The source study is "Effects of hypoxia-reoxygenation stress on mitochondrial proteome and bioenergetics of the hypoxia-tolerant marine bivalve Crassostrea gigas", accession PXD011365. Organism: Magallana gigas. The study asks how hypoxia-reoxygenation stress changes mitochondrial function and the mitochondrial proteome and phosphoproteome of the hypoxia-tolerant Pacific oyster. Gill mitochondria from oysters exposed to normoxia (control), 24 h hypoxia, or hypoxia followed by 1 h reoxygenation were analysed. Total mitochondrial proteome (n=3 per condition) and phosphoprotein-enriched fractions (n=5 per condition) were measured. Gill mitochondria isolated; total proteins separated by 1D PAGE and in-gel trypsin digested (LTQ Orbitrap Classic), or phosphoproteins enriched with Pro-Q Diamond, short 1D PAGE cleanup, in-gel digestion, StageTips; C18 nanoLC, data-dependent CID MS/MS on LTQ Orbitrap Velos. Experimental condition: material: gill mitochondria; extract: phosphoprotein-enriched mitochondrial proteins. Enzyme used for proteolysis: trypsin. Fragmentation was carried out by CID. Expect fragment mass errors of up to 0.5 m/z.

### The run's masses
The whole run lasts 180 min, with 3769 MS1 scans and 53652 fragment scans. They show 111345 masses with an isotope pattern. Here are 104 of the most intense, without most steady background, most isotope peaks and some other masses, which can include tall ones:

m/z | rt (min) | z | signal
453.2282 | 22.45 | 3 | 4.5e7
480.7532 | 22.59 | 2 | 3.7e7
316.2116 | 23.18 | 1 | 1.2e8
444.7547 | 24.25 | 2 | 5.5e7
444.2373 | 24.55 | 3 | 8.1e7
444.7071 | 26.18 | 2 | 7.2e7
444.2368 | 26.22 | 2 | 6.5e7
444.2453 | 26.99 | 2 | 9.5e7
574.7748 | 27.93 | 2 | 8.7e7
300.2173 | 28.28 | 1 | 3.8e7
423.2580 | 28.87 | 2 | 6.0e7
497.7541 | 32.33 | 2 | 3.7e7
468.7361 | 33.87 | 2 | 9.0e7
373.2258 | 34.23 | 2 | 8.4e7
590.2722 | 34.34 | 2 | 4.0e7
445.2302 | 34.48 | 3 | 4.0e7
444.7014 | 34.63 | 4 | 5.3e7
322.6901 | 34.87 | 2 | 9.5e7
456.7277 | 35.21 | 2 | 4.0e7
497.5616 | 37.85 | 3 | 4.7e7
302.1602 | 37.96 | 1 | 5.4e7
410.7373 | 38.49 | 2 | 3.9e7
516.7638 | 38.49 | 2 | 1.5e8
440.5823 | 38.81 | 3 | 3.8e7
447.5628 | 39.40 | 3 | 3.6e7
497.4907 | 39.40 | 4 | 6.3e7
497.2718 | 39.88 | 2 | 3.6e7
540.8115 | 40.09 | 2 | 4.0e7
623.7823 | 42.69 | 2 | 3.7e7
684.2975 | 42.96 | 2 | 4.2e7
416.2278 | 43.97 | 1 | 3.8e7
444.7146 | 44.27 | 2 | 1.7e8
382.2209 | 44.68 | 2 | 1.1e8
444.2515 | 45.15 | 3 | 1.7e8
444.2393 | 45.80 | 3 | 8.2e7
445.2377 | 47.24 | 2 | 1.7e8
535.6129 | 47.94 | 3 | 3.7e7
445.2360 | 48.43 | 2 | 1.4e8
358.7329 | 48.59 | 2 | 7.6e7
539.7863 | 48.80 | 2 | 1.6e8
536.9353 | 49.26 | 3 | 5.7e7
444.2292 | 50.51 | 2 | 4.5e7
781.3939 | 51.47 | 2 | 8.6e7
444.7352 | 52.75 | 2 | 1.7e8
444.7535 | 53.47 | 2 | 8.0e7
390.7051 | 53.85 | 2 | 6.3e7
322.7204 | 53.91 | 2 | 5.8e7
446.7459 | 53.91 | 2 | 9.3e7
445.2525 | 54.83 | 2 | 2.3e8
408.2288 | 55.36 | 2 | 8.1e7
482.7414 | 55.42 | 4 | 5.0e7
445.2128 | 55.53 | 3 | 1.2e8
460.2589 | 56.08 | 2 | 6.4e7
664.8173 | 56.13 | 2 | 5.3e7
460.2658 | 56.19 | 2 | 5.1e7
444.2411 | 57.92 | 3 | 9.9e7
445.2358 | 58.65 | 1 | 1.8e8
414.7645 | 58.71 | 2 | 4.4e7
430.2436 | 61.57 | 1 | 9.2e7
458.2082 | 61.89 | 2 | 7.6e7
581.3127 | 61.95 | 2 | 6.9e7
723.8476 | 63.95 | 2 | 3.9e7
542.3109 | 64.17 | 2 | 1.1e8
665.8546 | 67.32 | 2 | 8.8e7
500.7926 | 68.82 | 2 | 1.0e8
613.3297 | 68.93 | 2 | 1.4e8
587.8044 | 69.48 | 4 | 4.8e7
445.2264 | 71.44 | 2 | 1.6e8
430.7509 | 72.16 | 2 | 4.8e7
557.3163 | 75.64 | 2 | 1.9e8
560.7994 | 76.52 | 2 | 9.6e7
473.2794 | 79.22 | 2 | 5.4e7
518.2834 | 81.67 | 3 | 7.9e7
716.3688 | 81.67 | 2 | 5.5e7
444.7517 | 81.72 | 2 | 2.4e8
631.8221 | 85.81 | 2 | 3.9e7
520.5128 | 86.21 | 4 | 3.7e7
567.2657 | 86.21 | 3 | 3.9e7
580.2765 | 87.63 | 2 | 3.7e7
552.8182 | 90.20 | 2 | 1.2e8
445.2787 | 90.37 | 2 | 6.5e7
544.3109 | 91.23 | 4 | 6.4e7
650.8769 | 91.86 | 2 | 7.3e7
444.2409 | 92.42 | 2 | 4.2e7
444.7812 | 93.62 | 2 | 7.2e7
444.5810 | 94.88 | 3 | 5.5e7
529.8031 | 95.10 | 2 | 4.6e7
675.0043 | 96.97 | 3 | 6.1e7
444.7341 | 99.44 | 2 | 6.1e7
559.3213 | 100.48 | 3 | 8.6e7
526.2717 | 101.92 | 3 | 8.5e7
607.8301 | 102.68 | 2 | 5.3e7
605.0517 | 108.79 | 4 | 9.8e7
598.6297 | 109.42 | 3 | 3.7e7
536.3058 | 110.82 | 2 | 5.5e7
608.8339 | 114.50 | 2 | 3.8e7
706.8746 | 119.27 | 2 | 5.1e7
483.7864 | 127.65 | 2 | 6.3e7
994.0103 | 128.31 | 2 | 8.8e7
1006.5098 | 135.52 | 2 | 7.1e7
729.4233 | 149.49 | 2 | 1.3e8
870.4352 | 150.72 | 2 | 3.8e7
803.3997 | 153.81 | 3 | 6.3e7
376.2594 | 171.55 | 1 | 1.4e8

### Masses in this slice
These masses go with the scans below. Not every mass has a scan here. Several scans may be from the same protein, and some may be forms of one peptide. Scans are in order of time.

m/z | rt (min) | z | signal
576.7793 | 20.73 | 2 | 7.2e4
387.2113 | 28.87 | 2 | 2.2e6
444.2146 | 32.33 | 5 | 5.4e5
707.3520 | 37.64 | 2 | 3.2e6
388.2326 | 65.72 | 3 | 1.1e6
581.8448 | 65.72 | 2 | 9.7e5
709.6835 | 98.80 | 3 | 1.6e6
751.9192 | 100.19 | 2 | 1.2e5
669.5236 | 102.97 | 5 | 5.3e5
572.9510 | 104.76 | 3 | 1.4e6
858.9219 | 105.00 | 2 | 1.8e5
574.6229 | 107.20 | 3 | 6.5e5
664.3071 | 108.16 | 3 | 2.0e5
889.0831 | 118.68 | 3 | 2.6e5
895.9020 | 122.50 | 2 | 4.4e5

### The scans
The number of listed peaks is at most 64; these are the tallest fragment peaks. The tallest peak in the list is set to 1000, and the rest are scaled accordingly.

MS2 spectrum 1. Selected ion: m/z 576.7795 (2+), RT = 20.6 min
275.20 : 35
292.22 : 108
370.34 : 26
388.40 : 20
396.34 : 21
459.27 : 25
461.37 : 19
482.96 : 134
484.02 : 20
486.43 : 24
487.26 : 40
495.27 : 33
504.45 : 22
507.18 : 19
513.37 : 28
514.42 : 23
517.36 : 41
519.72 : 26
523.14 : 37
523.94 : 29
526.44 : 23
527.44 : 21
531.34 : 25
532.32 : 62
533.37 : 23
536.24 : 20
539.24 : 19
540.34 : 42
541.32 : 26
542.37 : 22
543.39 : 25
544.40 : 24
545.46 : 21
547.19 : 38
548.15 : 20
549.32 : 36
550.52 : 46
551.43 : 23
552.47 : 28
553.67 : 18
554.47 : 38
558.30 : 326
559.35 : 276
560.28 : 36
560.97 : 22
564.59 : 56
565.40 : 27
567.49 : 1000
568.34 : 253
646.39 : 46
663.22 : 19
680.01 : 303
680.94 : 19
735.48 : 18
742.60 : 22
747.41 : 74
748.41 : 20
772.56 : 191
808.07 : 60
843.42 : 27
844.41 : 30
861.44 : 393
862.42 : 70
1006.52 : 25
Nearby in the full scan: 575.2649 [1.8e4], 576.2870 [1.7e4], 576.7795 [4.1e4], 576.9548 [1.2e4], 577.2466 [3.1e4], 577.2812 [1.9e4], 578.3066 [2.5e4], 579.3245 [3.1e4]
Top hit: YQNTEEQIK
Probability correct: 99%
Protein: Mpv17-like protein 2 (A0A8W8L8G5, Magallana gigas)
Annotation: 567.49 prec-H2O^2; 861.44 y7; 292.22 b2; 862.42 y7 isotope; 646.39 y5; 517.36 y4; 275.20 b2-NH3; 844.41 y7-NH3; 843.42 y7-H2O; 370.34 y3-H2O; 1006.52 b8

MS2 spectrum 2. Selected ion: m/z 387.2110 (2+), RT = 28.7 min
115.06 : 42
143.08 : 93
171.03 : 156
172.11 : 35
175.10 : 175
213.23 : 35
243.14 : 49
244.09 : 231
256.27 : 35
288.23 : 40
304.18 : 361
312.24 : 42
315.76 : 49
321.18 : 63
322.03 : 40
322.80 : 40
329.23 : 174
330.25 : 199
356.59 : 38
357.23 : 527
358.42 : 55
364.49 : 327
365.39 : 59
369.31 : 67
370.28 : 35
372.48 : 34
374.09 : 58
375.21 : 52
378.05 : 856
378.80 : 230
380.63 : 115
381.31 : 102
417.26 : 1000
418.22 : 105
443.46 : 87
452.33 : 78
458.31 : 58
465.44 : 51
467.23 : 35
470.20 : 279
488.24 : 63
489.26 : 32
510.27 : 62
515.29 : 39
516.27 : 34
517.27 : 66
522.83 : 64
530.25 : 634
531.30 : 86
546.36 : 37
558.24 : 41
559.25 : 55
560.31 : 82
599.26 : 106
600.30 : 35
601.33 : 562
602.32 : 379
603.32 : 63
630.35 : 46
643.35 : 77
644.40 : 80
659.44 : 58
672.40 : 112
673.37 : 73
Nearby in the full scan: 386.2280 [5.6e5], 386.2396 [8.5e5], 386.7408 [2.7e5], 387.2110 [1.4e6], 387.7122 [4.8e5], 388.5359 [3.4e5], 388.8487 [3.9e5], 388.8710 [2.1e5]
Top hit: GGEILER
Probability correct: 99%
Protein: Peroxisomal 3,2-trans-enoyl-CoA isomerase (CGI_10011875, K1R6C2, Magallana gigas)
Annotation: 417.26 y3; 378.05 prec-H2O^2; 530.25 y4; 357.23 b4; 304.18 y2; 470.20 b5; 244.09 b3; 330.25 y5^2; 175.10 y1; 599.26 b6; 418.22 y3 isotope; 531.30 y4 isotope; 452.33 b5-H2O; 659.44 y5; 358.42 b4 isotope; 115.06 b2; 600.30 b6 isotope

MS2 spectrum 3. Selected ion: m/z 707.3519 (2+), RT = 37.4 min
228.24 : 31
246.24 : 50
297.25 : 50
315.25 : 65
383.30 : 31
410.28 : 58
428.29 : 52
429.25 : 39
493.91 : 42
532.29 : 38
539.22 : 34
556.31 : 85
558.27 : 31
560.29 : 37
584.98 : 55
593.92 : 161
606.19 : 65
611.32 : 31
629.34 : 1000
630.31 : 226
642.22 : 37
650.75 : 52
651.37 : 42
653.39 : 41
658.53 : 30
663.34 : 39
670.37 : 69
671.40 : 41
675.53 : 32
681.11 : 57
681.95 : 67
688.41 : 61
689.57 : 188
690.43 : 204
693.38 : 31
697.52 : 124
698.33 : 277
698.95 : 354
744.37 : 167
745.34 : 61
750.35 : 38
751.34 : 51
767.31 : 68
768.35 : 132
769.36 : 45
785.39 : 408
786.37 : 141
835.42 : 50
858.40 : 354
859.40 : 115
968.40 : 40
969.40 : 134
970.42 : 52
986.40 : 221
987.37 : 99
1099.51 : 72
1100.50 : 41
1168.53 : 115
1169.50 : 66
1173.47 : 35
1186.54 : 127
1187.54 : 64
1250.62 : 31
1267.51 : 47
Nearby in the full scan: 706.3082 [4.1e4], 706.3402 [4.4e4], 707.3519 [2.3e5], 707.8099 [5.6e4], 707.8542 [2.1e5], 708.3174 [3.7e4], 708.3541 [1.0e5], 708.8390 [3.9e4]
Top hit: LNSLQNDPGNDVK
Probability correct: 99%
Protein: Peroxisomal 3,2-trans-enoyl-CoA isomerase (CGI_10011875, K1R6C2, Magallana gigas)
Annotation: 629.34 y6; 785.39 b7; 858.40 y8; 698.33 prec-H2O^2; 630.31 y6 isotope; 986.40 y9; 744.37 y7; 593.92 y11^2; 786.37 b7 isotope; 969.40 y9-NH3; 768.35 b7-NH3; 1186.54 y11; 1168.53 b11; 859.40 y8 isotope; 987.37 y9 isotope; 556.31 b5; 1099.51 y10; 670.37 b6; 767.31 b7-H2O; 1187.54 y11 isotope; 745.34 y7 isotope; 410.28 b4-H2O; 428.29 b4; 970.42 y9-NH3 isotope; 297.25 b3-H2O; 246.24 y2; 1267.51 b12; 769.36 b7-NH3 isotope; 493.91 y9^2; 653.39 b6-NH3; 1100.50 y10 isotope; 968.40 y9-H2O; 532.29 y5; 539.22 b5-NH3; 611.32 y6-H2O; 1250.62 b12-NH3

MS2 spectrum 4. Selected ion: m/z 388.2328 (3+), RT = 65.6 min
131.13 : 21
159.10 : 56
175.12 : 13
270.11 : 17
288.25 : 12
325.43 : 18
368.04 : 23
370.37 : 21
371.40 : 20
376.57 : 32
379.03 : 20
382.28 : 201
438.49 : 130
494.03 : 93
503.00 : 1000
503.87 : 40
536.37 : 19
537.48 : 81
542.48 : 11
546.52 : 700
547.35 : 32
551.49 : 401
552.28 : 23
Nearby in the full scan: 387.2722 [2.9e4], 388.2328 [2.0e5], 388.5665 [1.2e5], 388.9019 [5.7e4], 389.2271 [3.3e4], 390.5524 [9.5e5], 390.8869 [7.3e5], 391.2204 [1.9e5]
Top hit: ASELLLFNKK
Probability correct: 99%
Protein: Peroxisomal 3,2-trans-enoyl-CoA isomerase (CGI_10011875, K1R6C2, Magallana gigas)
Annotation: 503.00 y8^2; 546.52 y9^2; 438.49 y7^2; 494.03 y8-H2O^2; 537.48 y9-H2O^2; 159.10 b2; 131.13 a2

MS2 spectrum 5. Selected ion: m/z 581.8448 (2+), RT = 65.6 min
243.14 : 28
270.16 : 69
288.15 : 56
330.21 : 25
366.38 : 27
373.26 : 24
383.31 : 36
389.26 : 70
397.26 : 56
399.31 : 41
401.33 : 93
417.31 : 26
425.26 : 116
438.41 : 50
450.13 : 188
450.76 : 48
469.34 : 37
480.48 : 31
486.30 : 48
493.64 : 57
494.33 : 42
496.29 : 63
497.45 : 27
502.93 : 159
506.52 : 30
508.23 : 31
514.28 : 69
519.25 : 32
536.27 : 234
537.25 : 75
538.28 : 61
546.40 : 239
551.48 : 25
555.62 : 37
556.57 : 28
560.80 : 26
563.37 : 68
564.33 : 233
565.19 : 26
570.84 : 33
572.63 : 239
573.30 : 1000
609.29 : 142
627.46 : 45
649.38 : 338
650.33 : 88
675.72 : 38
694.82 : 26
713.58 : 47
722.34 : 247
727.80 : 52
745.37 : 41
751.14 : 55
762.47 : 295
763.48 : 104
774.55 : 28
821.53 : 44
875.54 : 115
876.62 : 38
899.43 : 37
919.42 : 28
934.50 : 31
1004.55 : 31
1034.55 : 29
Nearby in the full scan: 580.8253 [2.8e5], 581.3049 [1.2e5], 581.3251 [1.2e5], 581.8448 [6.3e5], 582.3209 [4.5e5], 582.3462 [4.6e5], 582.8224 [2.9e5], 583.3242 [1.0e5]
Top hit: ASELLLFNKK
Probability correct: 99%
Protein: Peroxisomal 3,2-trans-enoyl-CoA isomerase (CGI_10011875, K1R6C2, Magallana gigas)
Annotation: 573.30 prec-H2O^2; 649.38 y5; 762.47 y6; 546.40 y9^2; 536.27 y4; 502.93 y8^2; 609.29 b6-H2O; 875.54 y7; 763.48 y6 isotope; 401.33 b4; 650.33 y5 isotope; 537.25 y4 isotope; 389.26 y3; 270.16 b3-H2O; 514.28 b5; 496.29 b5-H2O; 288.15 b3; 486.30 a5; 627.46 b6; 876.62 y7 isotope; 519.25 y4-NH3; 1004.55 y8; 774.55 b7; 497.45 b5-H2O isotope

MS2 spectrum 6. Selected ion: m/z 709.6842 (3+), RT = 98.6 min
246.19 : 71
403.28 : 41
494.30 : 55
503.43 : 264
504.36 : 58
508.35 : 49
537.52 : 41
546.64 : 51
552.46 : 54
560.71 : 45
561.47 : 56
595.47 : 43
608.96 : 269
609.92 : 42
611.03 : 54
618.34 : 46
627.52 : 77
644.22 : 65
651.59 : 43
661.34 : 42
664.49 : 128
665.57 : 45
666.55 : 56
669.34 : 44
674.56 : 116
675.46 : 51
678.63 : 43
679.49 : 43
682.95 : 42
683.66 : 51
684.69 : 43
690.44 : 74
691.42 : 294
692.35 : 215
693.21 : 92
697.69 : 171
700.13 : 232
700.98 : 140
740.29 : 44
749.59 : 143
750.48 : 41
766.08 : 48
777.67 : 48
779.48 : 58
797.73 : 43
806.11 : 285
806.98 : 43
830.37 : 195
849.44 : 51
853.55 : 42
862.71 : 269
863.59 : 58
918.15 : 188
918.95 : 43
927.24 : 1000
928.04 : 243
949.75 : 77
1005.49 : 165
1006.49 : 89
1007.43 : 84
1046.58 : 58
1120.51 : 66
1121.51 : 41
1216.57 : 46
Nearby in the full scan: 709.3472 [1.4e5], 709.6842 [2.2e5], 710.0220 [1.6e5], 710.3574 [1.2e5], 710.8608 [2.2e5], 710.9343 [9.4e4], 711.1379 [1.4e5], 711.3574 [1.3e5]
Top hit: LLYEGDGGSDDKRINSLM(ox)K
Probability correct: 90%
Protein: THO complex subunit 7-like protein (CGI_10007772, K1QMI9, Magallana gigas)
Annotation: 691.42 b6; 503.43 y8^2; 1005.49 y8; 1006.49 y8 isotope; 690.44 y12^2; 1120.51 y9; 494.30 y4; 618.34 y10^2; 560.71 y9^2; 1121.51 y9 isotope

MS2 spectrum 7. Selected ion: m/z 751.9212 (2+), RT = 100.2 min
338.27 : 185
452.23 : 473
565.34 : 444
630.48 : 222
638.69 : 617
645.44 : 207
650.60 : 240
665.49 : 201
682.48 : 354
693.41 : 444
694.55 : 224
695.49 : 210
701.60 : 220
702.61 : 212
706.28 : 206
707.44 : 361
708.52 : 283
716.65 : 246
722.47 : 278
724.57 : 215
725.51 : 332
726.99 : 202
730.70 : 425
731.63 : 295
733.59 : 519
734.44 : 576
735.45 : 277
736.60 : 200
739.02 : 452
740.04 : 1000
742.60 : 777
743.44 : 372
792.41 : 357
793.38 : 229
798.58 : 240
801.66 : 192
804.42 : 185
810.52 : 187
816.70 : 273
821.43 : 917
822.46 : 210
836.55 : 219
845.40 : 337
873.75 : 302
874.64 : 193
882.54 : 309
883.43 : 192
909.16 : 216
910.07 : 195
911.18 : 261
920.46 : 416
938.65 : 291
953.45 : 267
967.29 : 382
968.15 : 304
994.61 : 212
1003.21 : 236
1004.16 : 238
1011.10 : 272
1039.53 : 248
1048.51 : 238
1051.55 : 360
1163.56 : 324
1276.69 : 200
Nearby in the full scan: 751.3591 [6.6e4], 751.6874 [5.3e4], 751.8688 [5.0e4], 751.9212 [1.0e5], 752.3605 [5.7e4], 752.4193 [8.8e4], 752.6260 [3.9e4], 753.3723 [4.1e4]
Top hit: ILLDQVQQLNYR
Probability correct: 99%
Protein: Uncharacterized protein (A0A8W8M438, Magallana gigas)
Annotation: 821.43 y6; 742.60 prec-H2O^2; 452.23 y3; 565.34 y4; 693.41 y5; 920.46 y7; 1051.55 b9; 682.48 b6; 1163.56 y9; 938.65 b8; 1048.51 y8; 694.55 y5 isotope; 822.46 y6 isotope; 665.49 b6-NH3; 1276.69 y10; 810.52 b7; 338.27 y2; 804.42 y6-NH3

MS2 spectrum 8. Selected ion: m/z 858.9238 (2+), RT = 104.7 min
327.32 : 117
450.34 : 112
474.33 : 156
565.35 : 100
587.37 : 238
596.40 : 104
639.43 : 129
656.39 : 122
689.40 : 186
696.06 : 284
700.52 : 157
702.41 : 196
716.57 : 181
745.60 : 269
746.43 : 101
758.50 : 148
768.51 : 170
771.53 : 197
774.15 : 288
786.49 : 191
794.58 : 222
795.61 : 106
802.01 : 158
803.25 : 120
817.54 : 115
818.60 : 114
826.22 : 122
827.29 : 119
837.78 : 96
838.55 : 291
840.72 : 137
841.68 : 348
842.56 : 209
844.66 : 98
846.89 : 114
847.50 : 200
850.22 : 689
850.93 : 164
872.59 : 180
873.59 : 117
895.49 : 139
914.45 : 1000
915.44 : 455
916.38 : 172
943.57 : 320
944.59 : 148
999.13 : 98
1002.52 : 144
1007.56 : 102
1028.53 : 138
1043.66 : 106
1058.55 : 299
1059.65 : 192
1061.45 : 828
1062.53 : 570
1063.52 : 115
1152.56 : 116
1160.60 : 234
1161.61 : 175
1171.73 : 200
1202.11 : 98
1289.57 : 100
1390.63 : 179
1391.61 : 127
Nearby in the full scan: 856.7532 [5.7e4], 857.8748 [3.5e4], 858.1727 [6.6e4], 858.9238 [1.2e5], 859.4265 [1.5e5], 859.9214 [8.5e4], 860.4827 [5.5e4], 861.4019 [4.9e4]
Top hit: NLVTEVFPDHDFQR
Probability correct: 99%
Protein: Peroxisomal 3,2-trans-enoyl-CoA isomerase (CGI_10011875, K1R6C2, Magallana gigas)
Annotation: 914.45 y7; 1061.45 y8; 850.22 prec-H2O^2; 1062.53 y8 isotope; 915.44 y7 isotope; 696.06 y11^2; 745.60 y12^2; 1160.60 y9; 702.41 y5; 786.49 b7-NH3; 1390.63 y11; 1161.61 y9 isotope; 802.01 y13^2; 639.43 b6-NH3; 1391.61 y11 isotope; 656.39 b6; 327.32 b3; 1152.56 b10; 817.54 y6; 450.34 y3; 565.35 y4; 1289.57 y10

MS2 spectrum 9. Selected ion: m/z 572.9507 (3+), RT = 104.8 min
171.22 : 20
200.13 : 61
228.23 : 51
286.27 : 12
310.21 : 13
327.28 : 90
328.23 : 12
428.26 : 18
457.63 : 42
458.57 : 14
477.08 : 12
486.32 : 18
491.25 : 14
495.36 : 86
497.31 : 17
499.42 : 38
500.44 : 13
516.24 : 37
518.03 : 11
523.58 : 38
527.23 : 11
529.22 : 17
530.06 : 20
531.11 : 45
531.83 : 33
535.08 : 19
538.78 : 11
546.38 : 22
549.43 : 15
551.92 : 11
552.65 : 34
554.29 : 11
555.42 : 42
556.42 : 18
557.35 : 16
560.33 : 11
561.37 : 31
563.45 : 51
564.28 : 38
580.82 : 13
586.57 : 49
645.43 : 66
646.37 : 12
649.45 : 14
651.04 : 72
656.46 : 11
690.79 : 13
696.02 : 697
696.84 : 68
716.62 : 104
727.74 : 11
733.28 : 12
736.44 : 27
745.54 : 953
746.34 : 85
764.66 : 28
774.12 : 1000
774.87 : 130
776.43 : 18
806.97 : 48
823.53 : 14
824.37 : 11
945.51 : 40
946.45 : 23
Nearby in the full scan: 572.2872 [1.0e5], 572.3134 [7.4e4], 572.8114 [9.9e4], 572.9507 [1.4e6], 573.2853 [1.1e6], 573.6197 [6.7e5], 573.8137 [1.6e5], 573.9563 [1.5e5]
Same neutral mass as scan 8, at another charge and at about the same time. Recurring here: that scan's b3, y11^2 and y12^2.
Top hit: NLVTEVFPDHDFQR
Probability correct: 90%
Protein: Peroxisomal 3,2-trans-enoyl-CoA isomerase (CGI_10011875, K1R6C2, Magallana gigas)
Annotation: 745.54 y12^2; 696.02 y11^2; 327.28 b3; 645.43 y10^2; 200.13 a2; 228.23 b2; 531.11 y8^2; 457.63 y7^2; 499.42 b9-H2O^2; 736.44 y12-H2O^2

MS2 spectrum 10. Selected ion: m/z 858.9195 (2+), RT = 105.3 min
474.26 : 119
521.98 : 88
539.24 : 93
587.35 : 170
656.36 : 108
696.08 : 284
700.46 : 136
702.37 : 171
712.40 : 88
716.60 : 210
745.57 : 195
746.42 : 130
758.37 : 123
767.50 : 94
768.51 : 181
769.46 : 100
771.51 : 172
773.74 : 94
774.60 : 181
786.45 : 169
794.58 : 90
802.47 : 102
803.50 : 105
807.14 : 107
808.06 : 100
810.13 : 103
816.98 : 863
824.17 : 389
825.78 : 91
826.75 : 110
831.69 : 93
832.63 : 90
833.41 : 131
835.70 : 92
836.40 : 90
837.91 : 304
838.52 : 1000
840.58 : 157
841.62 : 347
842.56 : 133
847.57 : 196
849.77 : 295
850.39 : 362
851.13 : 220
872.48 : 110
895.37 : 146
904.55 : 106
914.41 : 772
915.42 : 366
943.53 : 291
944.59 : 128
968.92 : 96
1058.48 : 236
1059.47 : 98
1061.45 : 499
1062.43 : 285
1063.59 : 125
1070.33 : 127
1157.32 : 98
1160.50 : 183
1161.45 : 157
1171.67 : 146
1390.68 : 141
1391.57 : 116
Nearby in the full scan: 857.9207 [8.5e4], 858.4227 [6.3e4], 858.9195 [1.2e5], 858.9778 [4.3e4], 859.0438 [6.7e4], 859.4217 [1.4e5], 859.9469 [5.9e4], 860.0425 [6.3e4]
Same precursor as scan 8. Shared peaks include scan 8's b6, y5, y7, y8, y9, y11 and y12^2.
Top hit: NLVTEVFPDHDFQR
Probability correct: 99%
Protein: Peroxisomal 3,2-trans-enoyl-CoA isomerase (CGI_10011875, K1R6C2, Magallana gigas)
Annotation: 914.41 y7; 1061.45 y8; 915.42 y7 isotope; 849.77 prec-H2O^2; 1062.43 y8 isotope; 745.57 y12^2; 1160.50 y9; 702.37 y5; 786.45 b7-NH3; 1161.45 y9 isotope; 1390.68 y11; 1391.57 y11 isotope; 872.48 a8; 656.36 b6; 803.50 b7; 539.24 b5-H2O

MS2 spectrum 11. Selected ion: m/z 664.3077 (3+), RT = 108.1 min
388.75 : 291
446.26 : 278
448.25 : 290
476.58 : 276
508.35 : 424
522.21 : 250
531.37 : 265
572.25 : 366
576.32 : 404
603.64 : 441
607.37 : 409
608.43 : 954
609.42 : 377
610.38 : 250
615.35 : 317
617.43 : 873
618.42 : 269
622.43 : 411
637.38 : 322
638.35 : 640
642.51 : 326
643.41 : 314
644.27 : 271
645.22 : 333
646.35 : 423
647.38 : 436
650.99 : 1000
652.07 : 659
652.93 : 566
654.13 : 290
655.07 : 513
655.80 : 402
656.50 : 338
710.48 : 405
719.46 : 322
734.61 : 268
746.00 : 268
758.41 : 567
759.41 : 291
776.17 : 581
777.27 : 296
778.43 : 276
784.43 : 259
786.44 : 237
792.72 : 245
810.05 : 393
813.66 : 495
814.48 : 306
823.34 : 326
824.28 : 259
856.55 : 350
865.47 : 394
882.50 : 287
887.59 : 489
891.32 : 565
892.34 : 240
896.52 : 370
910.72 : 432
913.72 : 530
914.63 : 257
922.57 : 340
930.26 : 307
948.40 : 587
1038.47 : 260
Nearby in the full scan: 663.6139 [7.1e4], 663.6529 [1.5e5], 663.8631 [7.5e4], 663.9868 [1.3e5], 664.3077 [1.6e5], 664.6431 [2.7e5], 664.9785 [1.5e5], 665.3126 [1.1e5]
Top hit: AKWDAWN(deam)GLGDISQDDAK
Probability correct: 95%
Protein: Peroxisomal 3,2-trans-enoyl-CoA isomerase (CGI_10011875, K1R6C2, Magallana gigas)
Annotation: 608.43 b11^2; 617.43 y12^2; 948.40 y9; 776.17 y7; 758.41 b6; 891.32 y8; 887.59 b16^2; 710.48 y13^2; 576.32 y5; 896.52 y16^2; 572.25 b5; 930.26 b8; 777.27 y7 isotope; 388.75 y7^2; 759.41 b6 isotope; 448.25 y4; 446.26 y8^2; 746.00 y14^2; 531.37 y10^2; 522.21 b9^2 or y10-H2O^2; 892.34 y8 isotope

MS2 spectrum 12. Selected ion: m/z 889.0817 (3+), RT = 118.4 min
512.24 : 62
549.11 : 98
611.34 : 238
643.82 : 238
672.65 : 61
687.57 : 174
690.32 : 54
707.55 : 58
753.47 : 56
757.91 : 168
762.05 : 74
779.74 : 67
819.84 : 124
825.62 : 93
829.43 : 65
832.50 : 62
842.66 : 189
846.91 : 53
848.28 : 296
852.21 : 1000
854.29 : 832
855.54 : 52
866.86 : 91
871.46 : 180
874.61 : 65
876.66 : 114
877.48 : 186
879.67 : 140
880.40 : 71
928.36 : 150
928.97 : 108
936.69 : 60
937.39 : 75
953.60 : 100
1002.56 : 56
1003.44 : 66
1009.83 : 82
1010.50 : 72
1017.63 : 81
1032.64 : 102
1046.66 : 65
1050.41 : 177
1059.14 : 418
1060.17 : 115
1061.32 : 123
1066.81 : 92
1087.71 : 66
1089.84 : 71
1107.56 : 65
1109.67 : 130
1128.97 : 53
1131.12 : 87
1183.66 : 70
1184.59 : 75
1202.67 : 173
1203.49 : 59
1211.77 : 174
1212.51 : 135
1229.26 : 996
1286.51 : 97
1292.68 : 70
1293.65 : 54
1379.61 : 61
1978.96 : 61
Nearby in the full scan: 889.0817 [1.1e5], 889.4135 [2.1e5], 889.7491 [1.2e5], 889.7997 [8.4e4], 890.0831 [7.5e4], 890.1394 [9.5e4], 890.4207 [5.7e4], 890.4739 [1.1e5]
Top hit: ATFQTPFSNLGQSPEGC(pam)SSYTFPK
Probability correct: 40%
Close rivals: other (prob. 60%)
Protein: Peroxisomal 3,2-trans-enoyl-CoA isomerase (CGI_10011875, K1R6C2, Magallana gigas), if the peptide is right
Annotation: 1059.14 y19^2; 643.82 y11^2; 687.57 y12^2; 1211.77 b22^2; 1202.67 b22-H2O^2; 928.36 y17-NH3^2 or y17-H2O^2; 1109.67 y20^2; 953.60 b18-H2O^2; 549.11 b5; 1286.51 y11; 937.39 y17^2; 1010.50 y18^2; 880.40 b8; 1292.68 b12; 779.74 y14^2; 1003.44 y8; 1087.71 b20^2; 829.43 y7; 1107.56 b10; 1379.61 b13; 690.32 b13^2; 1293.65 b12 isotope; 1128.97 b21-H2O^2

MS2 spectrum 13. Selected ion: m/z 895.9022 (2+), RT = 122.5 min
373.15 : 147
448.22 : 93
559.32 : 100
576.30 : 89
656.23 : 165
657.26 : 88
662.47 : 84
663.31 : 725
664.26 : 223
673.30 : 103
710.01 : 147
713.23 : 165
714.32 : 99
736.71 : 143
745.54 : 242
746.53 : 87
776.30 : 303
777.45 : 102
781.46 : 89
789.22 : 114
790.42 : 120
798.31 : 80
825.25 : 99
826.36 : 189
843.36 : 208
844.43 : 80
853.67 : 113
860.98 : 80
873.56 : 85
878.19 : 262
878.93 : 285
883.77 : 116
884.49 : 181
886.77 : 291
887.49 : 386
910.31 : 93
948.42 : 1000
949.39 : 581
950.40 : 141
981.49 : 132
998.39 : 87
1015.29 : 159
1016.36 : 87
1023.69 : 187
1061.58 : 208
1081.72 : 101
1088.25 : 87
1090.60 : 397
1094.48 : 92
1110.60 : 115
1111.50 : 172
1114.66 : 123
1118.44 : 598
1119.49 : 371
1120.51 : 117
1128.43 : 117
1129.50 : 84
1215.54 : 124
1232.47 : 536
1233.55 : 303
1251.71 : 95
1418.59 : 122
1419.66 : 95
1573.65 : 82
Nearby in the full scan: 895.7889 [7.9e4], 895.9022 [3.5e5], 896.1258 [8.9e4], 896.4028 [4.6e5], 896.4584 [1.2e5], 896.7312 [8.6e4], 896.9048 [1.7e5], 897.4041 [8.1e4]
Against scan 11, this peptide measures about 200.11 Da lighter. Recurring here: that scan's y4, y5, y7, y9, y13^2 and y14^2.
Top hit: WDAWNGLGDISQDDAK
Probability correct: 99%
Protein: Peroxisomal 3,2-trans-enoyl-CoA isomerase (CGI_10011875, K1R6C2, Magallana gigas)
Annotation: 948.42 y9; 663.31 y6; 1118.44 y11; 949.39 y9 isotope; 1232.47 y12; 1119.49 y11 isotope; 1233.55 y12 isotope; 776.30 y7; 886.77 prec-H2O^2; 745.54 y14^2; 664.26 y6 isotope; 843.36 b7; 1061.58 y10; 826.36 b7-NH3; 1111.50 b10-NH3; 656.23 b5-NH3; 713.23 b6-NH3; 1015.29 b9; 373.15 b3; 710.01 y13^2; 1215.54 b11; 1418.59 y13; 1128.43 b10; 1110.60 b10-H2O; 673.30 b5; 777.45 y7 isotope; 559.32 b4 or y5-NH3; 714.32 b6-NH3 isotope; 825.25 b7-H2O; 1419.66 y13 isotope; 448.22 y4; 576.30 y5; 657.26 b5-NH3 isotope; 1016.36 b9 isotope; 998.39 b9-NH3; 1129.50 b10 isotope; 1573.65 b14; 844.43 b7 isotope

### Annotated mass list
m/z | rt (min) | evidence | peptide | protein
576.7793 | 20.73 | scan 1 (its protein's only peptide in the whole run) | YQNTEEQIK | Mpv17-like protein 2 (A0A8W8L8G5) (rests on one peptide)
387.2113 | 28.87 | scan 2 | GGEILER | Peroxisomal 3,2-trans-enoyl-CoA isomerase (K1R6C2)
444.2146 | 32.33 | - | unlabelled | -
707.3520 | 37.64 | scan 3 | LNSLQNDPGNDVK | Peroxisomal 3,2-trans-enoyl-CoA isomerase (K1R6C2)
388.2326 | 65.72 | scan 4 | ASELLLFNKK | Peroxisomal 3,2-trans-enoyl-CoA isomerase (K1R6C2)
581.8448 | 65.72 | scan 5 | ASELLLFNKK | Peroxisomal 3,2-trans-enoyl-CoA isomerase (K1R6C2)
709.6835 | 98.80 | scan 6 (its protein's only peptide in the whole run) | LLYEGDGGSDDKRINSLM(ox)K | THO complex subunit 7-like protein (K1QMI9) (rests on one peptide)
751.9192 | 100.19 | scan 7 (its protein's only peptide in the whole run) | ILLDQVQQLNYR | Uncharacterized protein (A0A8W8M438) (rests on one peptide)
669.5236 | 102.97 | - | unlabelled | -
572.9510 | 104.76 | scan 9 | NLVTEVFPDHDFQR | Peroxisomal 3,2-trans-enoyl-CoA isomerase (K1R6C2)
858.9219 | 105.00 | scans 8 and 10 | NLVTEVFPDHDFQR | Peroxisomal 3,2-trans-enoyl-CoA isomerase (K1R6C2)
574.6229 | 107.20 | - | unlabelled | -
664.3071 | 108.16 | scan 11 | AKWDAWN(deam)GLGDISQDDAK | Peroxisomal 3,2-trans-enoyl-CoA isomerase (K1R6C2)
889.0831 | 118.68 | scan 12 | ATFQTPFSNLGQSPEGC(pam)SSYTFPK (only a guess) | Peroxisomal 3,2-trans-enoyl-CoA isomerase (K1R6C2), if the peptide is right
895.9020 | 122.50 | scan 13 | WDAWNGLGDISQDDAK | Peroxisomal 3,2-trans-enoyl-CoA isomerase (K1R6C2)

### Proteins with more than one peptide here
- Scans 2, 3, 4, 5, 8, 9, 10, 11 and 13: 6 peptides of Peroxisomal 3,2-trans-enoyl-CoA isomerase (CGI_10011875, K1R6C2, Magallana gigas). These scans cover residues 32-44, 73-90, 202-208, 278-287 and 297-310 of its 377 residues. Scan 12 may belong here too.